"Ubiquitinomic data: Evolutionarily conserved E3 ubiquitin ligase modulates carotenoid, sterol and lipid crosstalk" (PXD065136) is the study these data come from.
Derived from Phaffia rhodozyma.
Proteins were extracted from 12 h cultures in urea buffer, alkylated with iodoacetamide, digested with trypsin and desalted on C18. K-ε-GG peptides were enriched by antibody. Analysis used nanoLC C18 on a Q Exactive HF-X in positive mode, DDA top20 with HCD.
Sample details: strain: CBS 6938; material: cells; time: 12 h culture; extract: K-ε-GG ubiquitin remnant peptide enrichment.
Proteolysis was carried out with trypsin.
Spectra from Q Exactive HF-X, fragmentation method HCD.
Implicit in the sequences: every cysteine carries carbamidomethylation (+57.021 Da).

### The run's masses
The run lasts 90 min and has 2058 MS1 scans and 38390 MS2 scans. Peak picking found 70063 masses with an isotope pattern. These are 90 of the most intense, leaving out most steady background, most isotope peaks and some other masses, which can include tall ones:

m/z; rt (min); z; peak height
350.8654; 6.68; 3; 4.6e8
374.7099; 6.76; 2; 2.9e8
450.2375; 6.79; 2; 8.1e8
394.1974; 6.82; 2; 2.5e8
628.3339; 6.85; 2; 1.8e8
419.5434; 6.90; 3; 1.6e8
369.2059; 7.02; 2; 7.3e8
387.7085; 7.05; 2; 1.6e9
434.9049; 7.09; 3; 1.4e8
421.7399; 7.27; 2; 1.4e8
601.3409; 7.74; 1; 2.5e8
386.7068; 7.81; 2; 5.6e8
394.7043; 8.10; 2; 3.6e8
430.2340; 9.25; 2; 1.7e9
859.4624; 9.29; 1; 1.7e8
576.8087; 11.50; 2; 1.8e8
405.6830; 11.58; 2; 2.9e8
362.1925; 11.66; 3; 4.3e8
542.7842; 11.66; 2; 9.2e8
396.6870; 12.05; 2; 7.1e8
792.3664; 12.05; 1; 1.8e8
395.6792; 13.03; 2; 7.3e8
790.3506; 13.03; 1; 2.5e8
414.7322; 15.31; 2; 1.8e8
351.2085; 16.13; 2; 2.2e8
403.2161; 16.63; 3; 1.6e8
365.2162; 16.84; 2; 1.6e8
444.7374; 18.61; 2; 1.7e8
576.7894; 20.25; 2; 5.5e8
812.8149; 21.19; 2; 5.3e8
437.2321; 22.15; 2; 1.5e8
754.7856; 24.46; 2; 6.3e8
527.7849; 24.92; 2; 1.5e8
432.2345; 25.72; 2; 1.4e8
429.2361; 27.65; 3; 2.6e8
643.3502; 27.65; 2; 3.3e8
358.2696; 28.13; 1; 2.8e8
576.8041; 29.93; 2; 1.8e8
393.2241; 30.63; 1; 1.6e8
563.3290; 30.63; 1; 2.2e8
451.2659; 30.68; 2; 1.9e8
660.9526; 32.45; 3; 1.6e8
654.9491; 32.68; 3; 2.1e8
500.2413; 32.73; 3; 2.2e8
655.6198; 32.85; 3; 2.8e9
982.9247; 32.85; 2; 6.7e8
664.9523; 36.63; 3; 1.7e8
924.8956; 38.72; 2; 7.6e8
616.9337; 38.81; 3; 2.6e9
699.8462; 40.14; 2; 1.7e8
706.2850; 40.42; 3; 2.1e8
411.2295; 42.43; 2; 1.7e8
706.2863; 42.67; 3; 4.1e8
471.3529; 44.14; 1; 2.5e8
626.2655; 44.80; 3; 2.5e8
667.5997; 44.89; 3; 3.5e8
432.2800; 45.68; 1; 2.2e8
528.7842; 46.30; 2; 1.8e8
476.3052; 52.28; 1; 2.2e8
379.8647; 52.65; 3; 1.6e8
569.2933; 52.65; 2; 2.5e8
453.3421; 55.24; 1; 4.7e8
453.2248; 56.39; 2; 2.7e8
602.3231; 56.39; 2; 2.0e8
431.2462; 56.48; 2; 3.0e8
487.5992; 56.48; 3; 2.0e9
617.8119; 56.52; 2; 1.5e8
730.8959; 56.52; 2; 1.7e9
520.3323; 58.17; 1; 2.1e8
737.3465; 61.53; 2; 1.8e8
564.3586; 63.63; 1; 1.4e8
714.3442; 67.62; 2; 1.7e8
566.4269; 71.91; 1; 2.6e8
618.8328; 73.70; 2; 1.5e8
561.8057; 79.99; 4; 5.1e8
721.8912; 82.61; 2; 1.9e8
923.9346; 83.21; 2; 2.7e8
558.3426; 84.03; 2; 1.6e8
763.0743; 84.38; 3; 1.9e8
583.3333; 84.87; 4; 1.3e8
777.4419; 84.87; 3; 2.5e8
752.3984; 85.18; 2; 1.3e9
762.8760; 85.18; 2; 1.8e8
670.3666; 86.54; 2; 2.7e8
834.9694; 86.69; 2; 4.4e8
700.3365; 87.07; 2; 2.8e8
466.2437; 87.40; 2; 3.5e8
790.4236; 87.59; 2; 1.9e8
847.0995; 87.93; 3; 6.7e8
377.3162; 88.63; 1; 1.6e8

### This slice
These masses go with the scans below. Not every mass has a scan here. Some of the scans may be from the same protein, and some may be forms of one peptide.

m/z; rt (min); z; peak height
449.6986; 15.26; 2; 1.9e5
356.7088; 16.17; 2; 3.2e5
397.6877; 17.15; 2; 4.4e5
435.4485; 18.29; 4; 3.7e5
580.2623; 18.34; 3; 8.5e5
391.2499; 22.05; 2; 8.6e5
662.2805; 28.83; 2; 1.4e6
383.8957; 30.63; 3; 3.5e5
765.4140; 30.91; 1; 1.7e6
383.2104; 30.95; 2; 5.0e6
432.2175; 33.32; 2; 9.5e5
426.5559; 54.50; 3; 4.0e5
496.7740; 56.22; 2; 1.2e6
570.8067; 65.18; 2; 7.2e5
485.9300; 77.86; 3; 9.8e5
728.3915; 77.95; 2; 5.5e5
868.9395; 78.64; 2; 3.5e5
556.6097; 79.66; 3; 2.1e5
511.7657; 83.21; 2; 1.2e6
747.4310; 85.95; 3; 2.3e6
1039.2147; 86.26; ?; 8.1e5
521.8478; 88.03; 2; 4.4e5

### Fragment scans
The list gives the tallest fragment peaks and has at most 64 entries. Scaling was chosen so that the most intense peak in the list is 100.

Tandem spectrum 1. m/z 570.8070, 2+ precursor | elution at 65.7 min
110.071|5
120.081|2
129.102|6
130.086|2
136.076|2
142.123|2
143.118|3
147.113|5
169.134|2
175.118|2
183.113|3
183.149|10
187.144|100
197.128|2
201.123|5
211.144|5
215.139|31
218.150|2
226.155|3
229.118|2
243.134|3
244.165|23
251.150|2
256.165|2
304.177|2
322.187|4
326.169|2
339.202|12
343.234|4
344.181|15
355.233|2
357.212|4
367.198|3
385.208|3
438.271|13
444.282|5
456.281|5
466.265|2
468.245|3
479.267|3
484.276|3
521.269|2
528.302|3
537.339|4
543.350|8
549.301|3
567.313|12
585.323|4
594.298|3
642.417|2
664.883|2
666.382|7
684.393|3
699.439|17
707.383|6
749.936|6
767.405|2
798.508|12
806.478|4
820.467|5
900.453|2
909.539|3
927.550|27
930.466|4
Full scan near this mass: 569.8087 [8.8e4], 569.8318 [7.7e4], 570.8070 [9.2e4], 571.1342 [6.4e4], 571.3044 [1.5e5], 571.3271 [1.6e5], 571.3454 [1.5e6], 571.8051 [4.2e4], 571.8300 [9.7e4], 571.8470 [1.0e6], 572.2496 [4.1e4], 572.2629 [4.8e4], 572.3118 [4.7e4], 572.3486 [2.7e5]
Explained peaks: 175.118 is y1 | 767.405 is y7 | 930.466 is y8 | 211.144 is b2 | 183.149 is a2 | 120.081 is F immonium | 136.076 is Y immonium
What it could be:
#1 PLYFVTASSR 90%
Likely also present: TIEVGVVTVPK [z=2] - 147.113 is y1 | 215.139 is b2 | 244.165 is y2 | 343.234 is y3 | 344.181 is b3 | 444.282 is y4 | 543.350 is y5 | 642.417 is y6 | 699.439 is y7 | 798.508 is y8 | 927.550 is y9

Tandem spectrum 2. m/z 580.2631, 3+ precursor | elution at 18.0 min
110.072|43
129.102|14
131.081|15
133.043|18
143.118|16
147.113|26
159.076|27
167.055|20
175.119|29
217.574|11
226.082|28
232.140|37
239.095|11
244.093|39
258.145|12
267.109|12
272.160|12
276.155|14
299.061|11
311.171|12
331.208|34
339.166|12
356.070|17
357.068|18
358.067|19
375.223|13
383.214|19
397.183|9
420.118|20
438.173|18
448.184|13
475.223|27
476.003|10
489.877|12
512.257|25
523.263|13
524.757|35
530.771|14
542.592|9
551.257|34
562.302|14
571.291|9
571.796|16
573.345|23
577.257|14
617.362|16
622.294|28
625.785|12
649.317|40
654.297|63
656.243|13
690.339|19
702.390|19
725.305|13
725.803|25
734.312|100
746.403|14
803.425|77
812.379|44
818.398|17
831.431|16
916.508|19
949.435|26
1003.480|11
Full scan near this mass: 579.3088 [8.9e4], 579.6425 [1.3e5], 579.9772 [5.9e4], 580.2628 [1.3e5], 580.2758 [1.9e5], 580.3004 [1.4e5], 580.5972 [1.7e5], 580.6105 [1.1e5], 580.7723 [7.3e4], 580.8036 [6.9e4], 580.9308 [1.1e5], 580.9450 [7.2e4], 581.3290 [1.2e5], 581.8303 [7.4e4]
Explained peaks: 175.119 is y1 | 383.214 is y3 | 512.257 is y4 | 649.317 is y5 | 812.379 is y6 | 949.435 is y7 | 475.223 is y7++ | 524.757 is y8++ | 625.785 is y10++ | 654.297 is y11++ | 734.312 is y12++ | 489.877 is y12+++ | 159.076 is b2 | 272.160 is b3 | 725.305 is y12-H2O++ | 725.803 is y12-NH3++ | 131.081 is a2 | 420.118 is internal CGSD | 110.072 is H immonium | 133.043 is C(cam) immonium
What it could be:
#1 TGICGSDVHYHEHAR 99%

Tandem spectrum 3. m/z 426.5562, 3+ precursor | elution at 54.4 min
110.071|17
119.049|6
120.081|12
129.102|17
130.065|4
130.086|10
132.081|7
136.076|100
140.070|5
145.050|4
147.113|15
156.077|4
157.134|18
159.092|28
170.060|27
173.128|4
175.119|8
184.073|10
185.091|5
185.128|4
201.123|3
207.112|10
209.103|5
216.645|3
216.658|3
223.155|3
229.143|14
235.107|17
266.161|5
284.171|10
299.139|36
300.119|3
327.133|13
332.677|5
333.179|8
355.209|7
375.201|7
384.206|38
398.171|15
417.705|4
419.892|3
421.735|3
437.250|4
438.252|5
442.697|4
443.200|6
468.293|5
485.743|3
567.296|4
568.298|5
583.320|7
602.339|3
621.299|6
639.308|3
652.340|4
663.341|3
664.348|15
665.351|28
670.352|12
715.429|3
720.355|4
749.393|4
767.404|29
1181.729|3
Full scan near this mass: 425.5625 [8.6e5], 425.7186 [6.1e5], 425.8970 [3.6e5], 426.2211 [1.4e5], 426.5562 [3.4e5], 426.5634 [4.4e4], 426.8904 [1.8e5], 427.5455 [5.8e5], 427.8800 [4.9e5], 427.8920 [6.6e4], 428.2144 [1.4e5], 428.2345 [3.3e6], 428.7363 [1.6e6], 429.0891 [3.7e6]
Explained peaks: 147.113 is y1 | 284.171 is y2 | 355.209 is y3 | 468.293 is y4 | 583.320 is y5 | 670.352 is y6 | 767.404 is y7 | 384.206 is y7++ | 327.133 is b2 | 398.171 is b3 | 129.102 is y1-H2O | 130.086 is y1-NH3 | 266.161 is y2-H2O | 652.340 is y6-H2O | 749.393 is y7-H2O | 375.201 is y7-H2O++ | 299.139 is a2 | 157.134 is internal AL-CO | 185.091 is internal PS | 185.128 is internal AL | 207.112 is internal YA-CO | 209.103 is internal AH | 235.107 is internal YA | 300.119 is internal PSD | 621.299 is internal PSDIAH | 110.071 is H immonium | 136.076 is Y immonium
What it could be:
#1 YYALPSDIAHK 99%

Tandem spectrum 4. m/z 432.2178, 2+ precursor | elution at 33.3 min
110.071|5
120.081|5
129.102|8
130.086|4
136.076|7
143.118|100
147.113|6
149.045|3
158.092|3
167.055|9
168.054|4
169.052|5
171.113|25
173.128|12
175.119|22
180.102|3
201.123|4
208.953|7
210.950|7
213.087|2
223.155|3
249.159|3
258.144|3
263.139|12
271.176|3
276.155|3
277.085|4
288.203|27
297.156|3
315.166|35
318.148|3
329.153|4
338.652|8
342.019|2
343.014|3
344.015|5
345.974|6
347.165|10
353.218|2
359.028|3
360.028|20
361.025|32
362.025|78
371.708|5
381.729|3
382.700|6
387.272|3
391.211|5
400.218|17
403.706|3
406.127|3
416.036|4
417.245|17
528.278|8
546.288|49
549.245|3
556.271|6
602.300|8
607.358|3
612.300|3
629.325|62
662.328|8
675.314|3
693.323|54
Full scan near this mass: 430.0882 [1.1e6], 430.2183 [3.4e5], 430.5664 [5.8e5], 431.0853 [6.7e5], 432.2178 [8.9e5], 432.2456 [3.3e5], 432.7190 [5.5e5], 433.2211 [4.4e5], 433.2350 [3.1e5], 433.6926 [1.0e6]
Explained peaks: 175.119 is y1 | 288.203 is y2 | 417.245 is y3 | 546.288 is y4 | 693.323 is y5 | 347.165 is y5++ | 403.706 is y6++ | 171.113 is b2 | 318.148 is b3 | 158.092 is y1-NH3 | 271.176 is y2-NH3 | 400.218 is y3-NH3 | 528.278 is y4-H2O | 629.325 is y5-CH4SO | 675.314 is y5-H2O | 315.166 is y5-CH4SO++ | 338.652 is y5-NH3++ | 371.708 is y6-CH4SO++ | 143.118 is a2 | 277.085 is internal M(ox)E | 406.127 is internal M(ox)EE
What it could be:
#1 GLM(ox)EELR 99%

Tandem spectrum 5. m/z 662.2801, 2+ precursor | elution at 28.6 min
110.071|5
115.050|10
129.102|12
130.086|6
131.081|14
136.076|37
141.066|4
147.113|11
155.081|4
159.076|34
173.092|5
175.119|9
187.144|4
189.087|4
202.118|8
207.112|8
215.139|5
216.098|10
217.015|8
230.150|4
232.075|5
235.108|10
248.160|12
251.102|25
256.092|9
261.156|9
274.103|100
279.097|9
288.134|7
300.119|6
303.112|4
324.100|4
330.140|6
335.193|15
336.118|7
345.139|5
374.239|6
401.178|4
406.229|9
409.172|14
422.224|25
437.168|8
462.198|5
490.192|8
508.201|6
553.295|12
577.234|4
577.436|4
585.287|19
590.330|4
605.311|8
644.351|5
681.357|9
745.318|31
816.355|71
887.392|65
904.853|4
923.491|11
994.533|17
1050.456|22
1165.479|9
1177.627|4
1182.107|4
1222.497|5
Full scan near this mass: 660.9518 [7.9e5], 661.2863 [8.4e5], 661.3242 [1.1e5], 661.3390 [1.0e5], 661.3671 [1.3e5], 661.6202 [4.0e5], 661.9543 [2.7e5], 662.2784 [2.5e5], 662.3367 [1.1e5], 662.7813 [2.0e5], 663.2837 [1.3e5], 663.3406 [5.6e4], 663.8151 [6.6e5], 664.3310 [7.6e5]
Explained peaks: 147.113 is y1 | 248.160 is y2 | 335.193 is y3 | 422.224 is y4 | 585.287 is y5 | 745.318 is y6 | 816.355 is y7 | 887.392 is y8 | 1050.456 is y9 | 1165.479 is y10 | 1222.497 is y11 | 159.076 is b2 | 274.103 is b3 | 437.168 is b4 | 508.201 is b5 | 129.102 is y1-H2O | 130.086 is y1-NH3 | 230.150 is y2-H2O | 141.066 is b2-H2O | 256.092 is b3-H2O | 490.192 is b5-H2O | 131.081 is a2 | 409.172 is a4 | 189.087 is internal ST | 207.112 is internal YA-CO | 232.075 is internal AC | 235.108 is internal YA | 251.102 is internal YS | 279.097 is internal DY | 303.112 is internal AAC | 324.100 is internal CY | 336.118 is internal GDY | 136.076 is Y immonium
What it could be:
#1 TGDYAACYSSTK 99%

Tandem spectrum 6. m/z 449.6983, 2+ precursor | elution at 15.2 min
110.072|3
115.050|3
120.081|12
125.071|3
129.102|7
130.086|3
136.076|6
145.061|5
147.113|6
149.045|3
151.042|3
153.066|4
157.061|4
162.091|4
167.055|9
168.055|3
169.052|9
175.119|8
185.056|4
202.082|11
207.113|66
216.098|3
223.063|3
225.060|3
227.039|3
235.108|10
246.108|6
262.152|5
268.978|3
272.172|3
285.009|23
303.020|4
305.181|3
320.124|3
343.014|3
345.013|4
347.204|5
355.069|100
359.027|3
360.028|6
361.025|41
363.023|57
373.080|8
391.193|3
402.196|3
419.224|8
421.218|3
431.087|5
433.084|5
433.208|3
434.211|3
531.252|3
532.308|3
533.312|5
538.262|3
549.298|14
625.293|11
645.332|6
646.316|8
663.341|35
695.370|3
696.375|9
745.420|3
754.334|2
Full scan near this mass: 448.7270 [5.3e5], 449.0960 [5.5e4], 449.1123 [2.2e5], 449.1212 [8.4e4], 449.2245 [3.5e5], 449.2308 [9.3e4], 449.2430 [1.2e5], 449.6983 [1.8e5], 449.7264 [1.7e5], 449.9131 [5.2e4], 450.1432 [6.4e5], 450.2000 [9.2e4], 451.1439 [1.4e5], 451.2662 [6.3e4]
Explained peaks: 175.119 is y1 | 262.152 is y2 | 391.193 is y3 | 538.262 is y4 | 625.293 is y5 | 754.334 is y6 | 145.061 is b2 | 246.108 is a3 | 120.081 is F immonium
What it could be:
#1 SGESFESR 90%

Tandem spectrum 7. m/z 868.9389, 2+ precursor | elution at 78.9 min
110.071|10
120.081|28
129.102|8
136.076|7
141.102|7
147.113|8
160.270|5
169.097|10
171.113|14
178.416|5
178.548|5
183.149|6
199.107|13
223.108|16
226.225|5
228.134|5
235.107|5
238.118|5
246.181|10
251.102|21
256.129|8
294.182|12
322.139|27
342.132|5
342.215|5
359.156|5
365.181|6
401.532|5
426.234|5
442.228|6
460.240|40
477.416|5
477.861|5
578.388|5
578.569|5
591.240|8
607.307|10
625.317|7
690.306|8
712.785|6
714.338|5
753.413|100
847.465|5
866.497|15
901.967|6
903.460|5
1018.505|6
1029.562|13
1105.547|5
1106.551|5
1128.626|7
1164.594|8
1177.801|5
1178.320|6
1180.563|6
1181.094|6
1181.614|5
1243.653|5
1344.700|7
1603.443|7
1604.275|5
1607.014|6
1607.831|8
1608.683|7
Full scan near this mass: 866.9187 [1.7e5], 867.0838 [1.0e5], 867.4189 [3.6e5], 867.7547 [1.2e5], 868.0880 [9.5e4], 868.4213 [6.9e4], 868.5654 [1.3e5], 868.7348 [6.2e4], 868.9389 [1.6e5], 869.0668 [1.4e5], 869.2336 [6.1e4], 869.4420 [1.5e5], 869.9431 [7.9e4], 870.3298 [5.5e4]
Explained peaks: 147.113 is y1 | 460.240 is y4 | 753.413 is y7 | 866.497 is y8 | 1029.562 is y9 | 1128.626 is y10 | 1243.653 is y11 | 1344.700 is y12 | 251.102 is b2 | 322.139 is b3 | 129.102 is y1-H2O | 442.228 is y4-H2O | 591.240 is b6-H2O | 690.306 is b7-H2O | 223.108 is a2 | 171.113 is internal PT-CO | 199.107 is internal PT | 235.107 is internal YA | 294.182 is internal PPV | 359.156 is internal AATD | 607.307 is internal PPVPTD | 136.076 is Y immonium
What it could be:
#1 SYAATDVYLPPVPTDK 99%

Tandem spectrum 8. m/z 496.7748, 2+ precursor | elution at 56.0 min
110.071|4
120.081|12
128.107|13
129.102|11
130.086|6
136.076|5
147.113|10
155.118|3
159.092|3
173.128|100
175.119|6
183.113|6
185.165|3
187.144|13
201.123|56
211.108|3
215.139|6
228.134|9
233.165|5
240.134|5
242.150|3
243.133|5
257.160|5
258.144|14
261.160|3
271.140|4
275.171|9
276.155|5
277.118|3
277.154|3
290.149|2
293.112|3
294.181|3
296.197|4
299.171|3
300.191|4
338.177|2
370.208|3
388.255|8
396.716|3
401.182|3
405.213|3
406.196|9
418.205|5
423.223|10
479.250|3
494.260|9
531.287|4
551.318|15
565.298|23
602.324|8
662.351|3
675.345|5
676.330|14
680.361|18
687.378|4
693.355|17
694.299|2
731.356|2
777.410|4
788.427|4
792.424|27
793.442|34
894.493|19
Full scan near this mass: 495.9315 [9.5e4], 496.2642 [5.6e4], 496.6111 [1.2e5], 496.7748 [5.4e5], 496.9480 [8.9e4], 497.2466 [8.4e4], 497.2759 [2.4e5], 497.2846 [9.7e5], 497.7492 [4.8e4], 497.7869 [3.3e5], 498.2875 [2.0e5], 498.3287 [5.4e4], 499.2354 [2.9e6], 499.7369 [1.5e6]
Explained peaks: 147.113 is y1 | 276.155 is y2 | 423.223 is y3 | 494.260 is y4 | 565.298 is y5 | 693.355 is y6 | 792.424 is y7 | 396.716 is y7++ | 201.123 is b2 | 300.191 is b3 | 129.102 is y1-H2O | 130.086 is y1-NH3 | 258.144 is y2-H2O | 405.213 is y3-H2O | 406.196 is y3-NH3 | 675.345 is y6-H2O | 676.330 is y6-NH3 | 338.177 is y6-H2O++ | 183.113 is b2-H2O | 173.128 is a2 | 228.134 is internal VQ | 271.140 is internal QAA | 277.118 is internal FE | 290.149 is internal AAF | 299.171 is internal VQA | 370.208 is internal VQAA | 418.205 is internal QAAF | 120.081 is F immonium
What it could be:
#1 SLVQAAFEK 99%
Likely also present: VTLEYLQK [z=2] - 275.171 is y2 | 388.255 is y3 | 551.318 is y4 | 680.361 is y5 | 793.442 is y6 | 894.493 is y7

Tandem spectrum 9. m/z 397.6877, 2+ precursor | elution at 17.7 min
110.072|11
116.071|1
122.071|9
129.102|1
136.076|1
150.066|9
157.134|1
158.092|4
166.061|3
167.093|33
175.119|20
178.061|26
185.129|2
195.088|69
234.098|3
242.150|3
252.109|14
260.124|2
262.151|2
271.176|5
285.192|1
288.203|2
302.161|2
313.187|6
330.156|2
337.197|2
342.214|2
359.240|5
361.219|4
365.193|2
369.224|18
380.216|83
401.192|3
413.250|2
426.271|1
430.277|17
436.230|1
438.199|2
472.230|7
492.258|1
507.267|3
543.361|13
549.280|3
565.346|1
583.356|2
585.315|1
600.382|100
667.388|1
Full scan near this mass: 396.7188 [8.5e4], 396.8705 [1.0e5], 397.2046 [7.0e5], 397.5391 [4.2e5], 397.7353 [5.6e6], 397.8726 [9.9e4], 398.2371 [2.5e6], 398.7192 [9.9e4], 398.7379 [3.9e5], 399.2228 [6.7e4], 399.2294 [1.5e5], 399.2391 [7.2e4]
Explained peaks: -
What it could be: none found
Seems to contain ions of: GHGLAAIR [z=2] - 175.119 is y1 | 195.088 is b2 | 252.109 is b3 | 288.203 is y2 | 359.240 is y3 | 365.193 is b4 | 430.277 is y4 | 436.230 is b5 | 507.267 is b6 | 543.361 is y5 | 600.382 is y6

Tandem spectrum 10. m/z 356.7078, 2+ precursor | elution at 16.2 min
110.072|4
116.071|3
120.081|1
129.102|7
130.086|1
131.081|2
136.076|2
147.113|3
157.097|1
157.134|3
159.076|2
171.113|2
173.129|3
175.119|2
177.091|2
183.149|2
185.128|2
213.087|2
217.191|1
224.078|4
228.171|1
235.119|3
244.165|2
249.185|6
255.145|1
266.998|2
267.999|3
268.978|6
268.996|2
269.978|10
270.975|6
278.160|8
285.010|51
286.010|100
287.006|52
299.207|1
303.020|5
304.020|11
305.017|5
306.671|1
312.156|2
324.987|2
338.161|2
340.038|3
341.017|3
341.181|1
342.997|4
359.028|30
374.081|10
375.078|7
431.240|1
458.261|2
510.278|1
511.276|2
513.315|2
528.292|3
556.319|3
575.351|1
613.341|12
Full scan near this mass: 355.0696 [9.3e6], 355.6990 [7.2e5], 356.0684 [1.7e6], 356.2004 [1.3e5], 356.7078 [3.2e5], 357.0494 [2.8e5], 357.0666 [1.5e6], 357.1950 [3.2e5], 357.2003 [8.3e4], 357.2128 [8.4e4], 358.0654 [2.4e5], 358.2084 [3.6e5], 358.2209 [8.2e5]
Explained peaks: 175.119 is y1 | 556.319 is y5 | 613.341 is y6 | 157.097 is b2 | 255.145 is y2-NH3 | 129.102 is a2
What it could be:
#1 VGGLNPR 90%

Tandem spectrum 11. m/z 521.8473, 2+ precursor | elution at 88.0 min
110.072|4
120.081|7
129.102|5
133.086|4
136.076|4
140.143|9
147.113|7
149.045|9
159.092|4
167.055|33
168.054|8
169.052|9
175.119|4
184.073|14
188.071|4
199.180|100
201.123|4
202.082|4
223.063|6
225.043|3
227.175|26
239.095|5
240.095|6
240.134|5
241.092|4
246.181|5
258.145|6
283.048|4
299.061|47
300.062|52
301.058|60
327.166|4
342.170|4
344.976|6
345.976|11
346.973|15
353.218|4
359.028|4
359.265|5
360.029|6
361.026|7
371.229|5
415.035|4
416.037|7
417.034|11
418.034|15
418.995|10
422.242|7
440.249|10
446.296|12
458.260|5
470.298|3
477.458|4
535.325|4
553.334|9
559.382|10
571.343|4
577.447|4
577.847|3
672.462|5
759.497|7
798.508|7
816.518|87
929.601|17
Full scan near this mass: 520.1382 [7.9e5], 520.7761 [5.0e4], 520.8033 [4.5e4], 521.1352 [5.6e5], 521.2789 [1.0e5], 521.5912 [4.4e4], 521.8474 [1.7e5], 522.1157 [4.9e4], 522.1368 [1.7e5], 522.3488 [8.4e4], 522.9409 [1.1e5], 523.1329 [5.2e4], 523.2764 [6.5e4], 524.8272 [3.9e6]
Explained peaks: 147.113 is y1 | 246.181 is y2 | 359.265 is y3 | 446.296 is y4 | 559.382 is y5 | 672.462 is y6 | 759.497 is y7 | 816.518 is y8 | 929.601 is y9 | 227.175 is b2 | 371.229 is b4 | 129.102 is y1-H2O | 798.508 is y8-H2O | 353.218 is b4-H2O | 199.180 is a2 | 240.134 is internal LGS-H2O | 258.145 is internal LGS
What it could be:
#1 LLGSILSLVK 99%

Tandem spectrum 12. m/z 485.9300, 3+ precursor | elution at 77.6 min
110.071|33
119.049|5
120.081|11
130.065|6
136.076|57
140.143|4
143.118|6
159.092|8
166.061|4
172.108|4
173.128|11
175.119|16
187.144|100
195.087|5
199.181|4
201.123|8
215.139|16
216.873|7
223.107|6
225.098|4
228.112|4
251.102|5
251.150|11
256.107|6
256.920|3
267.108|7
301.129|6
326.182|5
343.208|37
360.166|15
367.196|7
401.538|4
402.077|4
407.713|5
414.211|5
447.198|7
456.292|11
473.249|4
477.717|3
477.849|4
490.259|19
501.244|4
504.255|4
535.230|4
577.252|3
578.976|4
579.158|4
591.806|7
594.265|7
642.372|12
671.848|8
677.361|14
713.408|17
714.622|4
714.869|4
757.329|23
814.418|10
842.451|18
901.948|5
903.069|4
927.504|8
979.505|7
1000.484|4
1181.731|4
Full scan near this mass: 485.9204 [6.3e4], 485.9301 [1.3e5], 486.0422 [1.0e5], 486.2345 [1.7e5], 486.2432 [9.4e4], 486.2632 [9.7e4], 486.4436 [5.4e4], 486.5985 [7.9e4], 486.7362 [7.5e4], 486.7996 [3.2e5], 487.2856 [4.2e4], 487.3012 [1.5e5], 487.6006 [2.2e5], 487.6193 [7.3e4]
Explained peaks: 175.119 is y1 | 343.208 is y3 | 172.108 is y3++ | 456.292 is y4 | 642.372 is y5 | 713.408 is y6 | 842.451 is y7 | 979.505 is y8 | 490.259 is y8++ | 671.848 is y11++ | 201.123 is b2 | 1000.484 is b8 | 326.182 is y3-NH3 | 173.128 is a2 | 223.107 is internal SY-CO | 251.102 is internal SY | 251.150 is internal LH | 267.108 is internal HE | 414.211 is internal YLH | 501.244 is internal SYLH | 110.071 is H immonium | 136.076 is Y immonium | 159.092 is W immonium
What it could be:
#1 LSYLHEAWLPAR 99%

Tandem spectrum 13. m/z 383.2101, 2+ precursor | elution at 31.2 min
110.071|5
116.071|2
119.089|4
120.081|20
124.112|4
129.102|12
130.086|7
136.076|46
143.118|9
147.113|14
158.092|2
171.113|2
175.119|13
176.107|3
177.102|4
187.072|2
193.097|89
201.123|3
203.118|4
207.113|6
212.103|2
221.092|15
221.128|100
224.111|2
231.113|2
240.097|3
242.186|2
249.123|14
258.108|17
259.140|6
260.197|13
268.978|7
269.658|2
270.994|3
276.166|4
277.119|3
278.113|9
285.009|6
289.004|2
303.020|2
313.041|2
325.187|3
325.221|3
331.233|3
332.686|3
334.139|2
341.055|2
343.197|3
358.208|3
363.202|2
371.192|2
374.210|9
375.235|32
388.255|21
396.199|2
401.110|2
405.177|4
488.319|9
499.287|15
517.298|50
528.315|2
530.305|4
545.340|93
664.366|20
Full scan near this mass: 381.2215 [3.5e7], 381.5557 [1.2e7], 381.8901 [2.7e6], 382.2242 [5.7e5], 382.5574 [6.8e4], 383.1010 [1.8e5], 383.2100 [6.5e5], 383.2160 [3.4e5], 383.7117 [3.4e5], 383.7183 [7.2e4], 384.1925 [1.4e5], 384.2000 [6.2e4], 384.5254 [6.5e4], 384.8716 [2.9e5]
Explained peaks: 147.113 is y1 | 260.197 is y2 | 331.233 is y3 | 388.255 is y4 | 517.298 is y5 | 664.366 is y6 | 332.686 is y6++ | 249.123 is b2 | 129.102 is y1-H2O | 130.086 is y1-NH3 | 242.186 is y2-H2O | 499.287 is y5-H2O | 231.113 is b2-H2O | 221.128 is a2 | 240.097 is internal EGA-H2O | 258.108 is internal EGA | 334.139 is internal FEG | 371.192 is internal EGAL | 405.177 is internal FEGA | 120.081 is F immonium
What it could be:
#1 TFEGALK 99%

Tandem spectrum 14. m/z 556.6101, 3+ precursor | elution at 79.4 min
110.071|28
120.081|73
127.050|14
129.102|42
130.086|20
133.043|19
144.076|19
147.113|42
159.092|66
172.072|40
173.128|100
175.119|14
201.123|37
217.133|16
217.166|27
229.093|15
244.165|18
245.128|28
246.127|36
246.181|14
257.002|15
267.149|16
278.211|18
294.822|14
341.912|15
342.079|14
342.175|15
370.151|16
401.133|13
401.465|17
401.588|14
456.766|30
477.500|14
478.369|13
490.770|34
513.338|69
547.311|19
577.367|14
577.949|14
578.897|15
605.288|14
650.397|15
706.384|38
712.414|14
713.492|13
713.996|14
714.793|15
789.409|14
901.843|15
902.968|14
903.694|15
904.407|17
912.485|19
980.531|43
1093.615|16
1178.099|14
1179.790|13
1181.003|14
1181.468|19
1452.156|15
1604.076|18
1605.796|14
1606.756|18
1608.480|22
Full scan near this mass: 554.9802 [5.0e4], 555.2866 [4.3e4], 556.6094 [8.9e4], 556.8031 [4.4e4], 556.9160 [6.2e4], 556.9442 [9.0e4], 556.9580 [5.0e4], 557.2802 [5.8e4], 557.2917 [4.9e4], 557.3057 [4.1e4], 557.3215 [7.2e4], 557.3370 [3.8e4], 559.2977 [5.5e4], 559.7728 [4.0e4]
Explained peaks: 147.113 is y1 | 246.181 is y2 | 513.338 is y5 | 650.397 is y6 | 980.531 is y9 | 490.770 is y9++ | 1093.615 is y10 | 547.311 is y10++ | 172.072 is b2 | 229.093 is b3 | 129.102 is y1-H2O | 130.086 is y1-NH3 | 144.076 is a2 | 110.071 is H immonium | 133.043 is C(cam) immonium | 159.092 is W immonium
What it could be:
#1 NGGWCIGCLHPGLVK 99%

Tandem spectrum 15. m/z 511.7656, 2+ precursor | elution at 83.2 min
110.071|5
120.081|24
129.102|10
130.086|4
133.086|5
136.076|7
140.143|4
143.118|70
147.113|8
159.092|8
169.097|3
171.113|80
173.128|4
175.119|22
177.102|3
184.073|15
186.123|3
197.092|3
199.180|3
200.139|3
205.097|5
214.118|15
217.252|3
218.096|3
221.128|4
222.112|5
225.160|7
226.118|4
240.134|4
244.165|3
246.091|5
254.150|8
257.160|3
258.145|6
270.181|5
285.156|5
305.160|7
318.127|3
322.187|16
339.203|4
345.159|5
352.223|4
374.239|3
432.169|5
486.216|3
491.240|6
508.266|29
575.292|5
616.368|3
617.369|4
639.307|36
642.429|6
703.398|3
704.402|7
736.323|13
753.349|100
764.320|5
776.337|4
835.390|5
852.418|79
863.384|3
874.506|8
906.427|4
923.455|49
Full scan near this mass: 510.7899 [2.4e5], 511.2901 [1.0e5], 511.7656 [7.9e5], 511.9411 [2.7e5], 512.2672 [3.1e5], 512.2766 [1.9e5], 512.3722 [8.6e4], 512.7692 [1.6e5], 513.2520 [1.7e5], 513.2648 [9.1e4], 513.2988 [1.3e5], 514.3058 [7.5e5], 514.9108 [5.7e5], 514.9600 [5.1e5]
Explained peaks: 175.119 is y1 | 322.187 is y2 | 508.266 is y3 | 639.307 is y4 | 753.349 is y5 | 852.418 is y6 | 923.455 is y7 | 171.113 is b2 | 270.181 is b3 | 305.160 is y2-NH3 | 491.240 is y3-NH3 | 736.323 is y5-NH3 | 835.390 is y6-NH3 | 906.427 is y7-NH3 | 143.118 is a2 | 186.123 is internal VN-CO | 214.118 is internal VN | 218.096 is internal NM-CO | 246.091 is internal NM | 285.156 is internal AVN | 318.127 is internal MW | 345.159 is internal VNM | 432.169 is internal NMW | 120.081 is F immonium | 159.092 is W immonium
What it could be:
#1 VAVNMWFR 99%

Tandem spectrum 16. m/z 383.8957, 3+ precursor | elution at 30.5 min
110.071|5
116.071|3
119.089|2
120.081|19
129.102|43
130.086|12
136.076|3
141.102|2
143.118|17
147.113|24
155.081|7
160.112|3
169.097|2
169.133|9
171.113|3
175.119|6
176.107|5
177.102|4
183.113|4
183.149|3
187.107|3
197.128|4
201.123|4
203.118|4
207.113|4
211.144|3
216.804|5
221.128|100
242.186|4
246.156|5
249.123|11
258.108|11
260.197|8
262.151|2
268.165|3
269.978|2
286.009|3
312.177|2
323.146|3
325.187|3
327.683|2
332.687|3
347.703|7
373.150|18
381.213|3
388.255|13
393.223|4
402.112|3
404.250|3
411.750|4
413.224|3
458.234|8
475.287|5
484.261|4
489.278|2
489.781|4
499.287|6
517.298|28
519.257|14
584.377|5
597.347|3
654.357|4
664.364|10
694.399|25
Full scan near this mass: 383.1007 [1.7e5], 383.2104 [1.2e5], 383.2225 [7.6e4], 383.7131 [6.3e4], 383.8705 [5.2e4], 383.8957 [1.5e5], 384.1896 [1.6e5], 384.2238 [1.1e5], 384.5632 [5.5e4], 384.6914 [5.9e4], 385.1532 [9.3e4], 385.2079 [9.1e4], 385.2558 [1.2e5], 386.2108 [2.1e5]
Explained peaks: 175.119 is y1 | 312.177 is y2 | 413.224 is y3 | 207.113 is y3++ | 484.261 is y4 | 597.347 is y5 | 694.399 is y6 | 347.703 is y6++ | 411.750 is y7++ | 268.165 is b5-H2O++ | 187.107 is a2 | 110.071 is H immonium
What it could be:
#1 VDLKPLATHR 99%

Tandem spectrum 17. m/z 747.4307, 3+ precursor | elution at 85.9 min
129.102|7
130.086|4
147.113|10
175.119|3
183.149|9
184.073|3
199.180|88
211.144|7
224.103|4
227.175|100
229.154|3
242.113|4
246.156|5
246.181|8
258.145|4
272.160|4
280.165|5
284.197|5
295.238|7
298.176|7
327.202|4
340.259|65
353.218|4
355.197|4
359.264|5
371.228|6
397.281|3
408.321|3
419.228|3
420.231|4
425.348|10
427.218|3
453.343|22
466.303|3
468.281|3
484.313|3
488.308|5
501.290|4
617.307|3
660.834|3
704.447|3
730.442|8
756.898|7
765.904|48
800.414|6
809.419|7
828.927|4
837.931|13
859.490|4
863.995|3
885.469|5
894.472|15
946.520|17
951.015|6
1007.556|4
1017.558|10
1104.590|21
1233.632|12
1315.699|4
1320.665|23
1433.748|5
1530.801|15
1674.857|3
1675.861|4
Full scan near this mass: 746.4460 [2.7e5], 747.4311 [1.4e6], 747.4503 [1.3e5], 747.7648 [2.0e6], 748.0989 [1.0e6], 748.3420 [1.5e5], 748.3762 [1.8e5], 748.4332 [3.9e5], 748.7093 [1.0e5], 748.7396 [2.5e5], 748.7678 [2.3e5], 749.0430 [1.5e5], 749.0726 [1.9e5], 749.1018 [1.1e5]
Explained peaks: 147.113 is y1 | 246.181 is y2 | 359.264 is y3 | 488.308 is y4 | 730.442 is y5 | 859.490 is y6 | 946.520 is y7 | 1017.558 is y8 | 1104.590 is y9 | 1233.632 is y10 | 1320.665 is y11 | 660.834 is y11++ | 1433.748 is y12 | 1530.801 is y13 | 765.904 is y13++ | 809.419 is y14++ | 1674.857 is y15 | 837.931 is y15++ | 894.472 is y16++ | 951.015 is y17++ | 1007.556 is y18++ | 227.175 is b2 | 340.259 is b3 | 453.343 is b4 | 129.102 is y1-H2O | 130.086 is y1-NH3 | 229.154 is y2-NH3 | 756.898 is y13-H2O++ | 800.414 is y14-H2O++ | 828.927 is y15-H2O++ | 885.469 is y16-H2O++ | 199.180 is a2 | 425.348 is a4 | 183.149 is internal PL-CO | 211.144 is internal PL | 224.103 is internal GSP-H2O | 242.113 is internal GSP | 258.145 is internal LGS | 280.165 is internal SPL-H2O | 284.197 is internal LLG | 298.176 is internal SPL | 355.197 is internal LGSP | 371.228 is internal LLGS | 397.281 is internal LLLG | 427.218 is internal PLSE | 1675.861 is y15 13C
What it could be:
#1 IILLLGSPLSESASEK(gg)ELVK 99%

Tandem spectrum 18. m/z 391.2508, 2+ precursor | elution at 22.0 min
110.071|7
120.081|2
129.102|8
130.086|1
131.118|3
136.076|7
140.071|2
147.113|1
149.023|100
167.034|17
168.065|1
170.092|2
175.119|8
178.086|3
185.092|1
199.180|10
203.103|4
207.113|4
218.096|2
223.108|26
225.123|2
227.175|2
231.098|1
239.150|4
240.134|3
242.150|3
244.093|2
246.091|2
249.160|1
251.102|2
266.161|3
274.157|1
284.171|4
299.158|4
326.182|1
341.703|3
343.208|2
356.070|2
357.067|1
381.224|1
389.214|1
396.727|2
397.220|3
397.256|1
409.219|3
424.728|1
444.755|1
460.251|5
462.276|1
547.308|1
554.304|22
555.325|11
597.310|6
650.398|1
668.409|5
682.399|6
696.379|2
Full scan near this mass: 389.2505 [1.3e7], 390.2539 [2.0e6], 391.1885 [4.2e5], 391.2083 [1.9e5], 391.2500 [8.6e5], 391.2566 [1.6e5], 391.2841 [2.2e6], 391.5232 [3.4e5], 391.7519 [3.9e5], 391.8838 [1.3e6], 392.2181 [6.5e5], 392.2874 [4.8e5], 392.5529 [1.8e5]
Explained peaks: 147.113 is y1 | 284.171 is y2 | 397.256 is y3 | 555.325 is y5 | 668.409 is y6 | 227.175 is b2 | 129.102 is y1-H2O | 130.086 is y1-NH3 | 266.161 is y2-H2O | 650.398 is y6-H2O | 199.180 is a2 | 110.071 is H immonium
What it could be:
#1 ILSALHK 90%

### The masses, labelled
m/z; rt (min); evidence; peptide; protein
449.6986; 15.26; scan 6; SGESFESR; Predicted metal-binding protein (A0A0F7SPG7)
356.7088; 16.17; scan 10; VGGLNPR; Predicted metal-binding protein (A0A0F7SPG7)
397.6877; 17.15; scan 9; unassigned; -
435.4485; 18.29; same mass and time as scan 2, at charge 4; TGICGSDVHYHEHAR; Xylitol dehydrogenase (A0A0F7SVF3)
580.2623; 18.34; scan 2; TGICGSDVHYHEHAR; Xylitol dehydrogenase (A0A0F7SVF3)
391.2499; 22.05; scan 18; ILSALHK; 26S proteasome regulatory complex, subunit RPN10/PSMD4 (A0A0F7SKN6)
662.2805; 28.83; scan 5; TGDYAACYSSTK; Predicted short chain-type dehydrogenase (A0A0F7SG31)
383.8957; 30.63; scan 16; VDLKPLATHR; Xylitol dehydrogenase (A0A0F7SVF3)
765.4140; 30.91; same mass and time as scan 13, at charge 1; TFEGALK; Predicted metal-binding protein (A0A0F7SPG7)
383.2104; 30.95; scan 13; TFEGALK; Predicted metal-binding protein (A0A0F7SPG7)
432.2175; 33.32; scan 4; GLM(ox)EELR; Poly(A) polymerase (A0A0F7SH92)
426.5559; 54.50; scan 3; YYALPSDIAHK; Xylitol dehydrogenase (A0A0F7SVF3)
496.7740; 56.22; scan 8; SLVQAAFEK; Predicted metal-binding protein (A0A0F7SPG7)
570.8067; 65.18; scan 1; PLYFVTASSR; Predicted short chain-type dehydrogenase (A0A0F7SG31)
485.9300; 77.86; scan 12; LSYLHEAWLPAR; Predicted metal-binding protein (A0A0F7SPG7)
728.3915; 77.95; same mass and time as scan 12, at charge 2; LSYLHEAWLPAR; Predicted metal-binding protein (A0A0F7SPG7)
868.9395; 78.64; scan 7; SYAATDVYLPPVPTDK; Xylitol dehydrogenase (A0A0F7SVF3)
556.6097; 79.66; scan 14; NGGWCIGCLHPGLVK; Predicted short chain-type dehydrogenase (A0A0F7SG31)
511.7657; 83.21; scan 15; VAVNMWFR; Predicted short chain-type dehydrogenase (A0A0F7SG31)
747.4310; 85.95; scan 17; IILLLGSPLSESASEK(gg)ELVK; 26S proteasome regulatory complex, subunit RPN10/PSMD4 (A0A0F7SKN6)
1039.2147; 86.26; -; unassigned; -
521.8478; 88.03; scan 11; LLGSILSLVK; Poly(A) polymerase (A0A0F7SH92)

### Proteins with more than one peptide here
- Scans 1, 5, 14 and 15: 4 peptides of Predicted short chain-type dehydrogenase (A0A0F7SG31, Phaffia rhodozyma). These scans cover residues 2-11, 161-180 and 197-211 of its 255 residues.
- Scans 2, 3, 7 and 16: 4 peptides of Xylitol dehydrogenase (A0A0F7SVF3, Phaffia rhodozyma). These scans cover residues 73-87, 164-174, 248-263 and 365-374 of its 407 residues.
- Scans 4 and 11: 2 peptides of Poly(A) polymerase (A0A0F7SH92, Phaffia rhodozyma). These scans cover residues 30-36 and 53-62 of its 635 residues.
- Scans 6, 8, 10, 12 and 13: 5 peptides of Predicted metal-binding protein (A0A0F7SPG7, Phaffia rhodozyma). These scans cover residues 167-173, 202-222, 281-288 and 326-332 of its 342 residues.
- Scans 17 and 18: 2 peptides of 26S proteasome regulatory complex, subunit RPN10/PSMD4 (A0A0F7SKN6, Phaffia rhodozyma). These scans cover residues 75-81 and 113-132 of its 471 residues.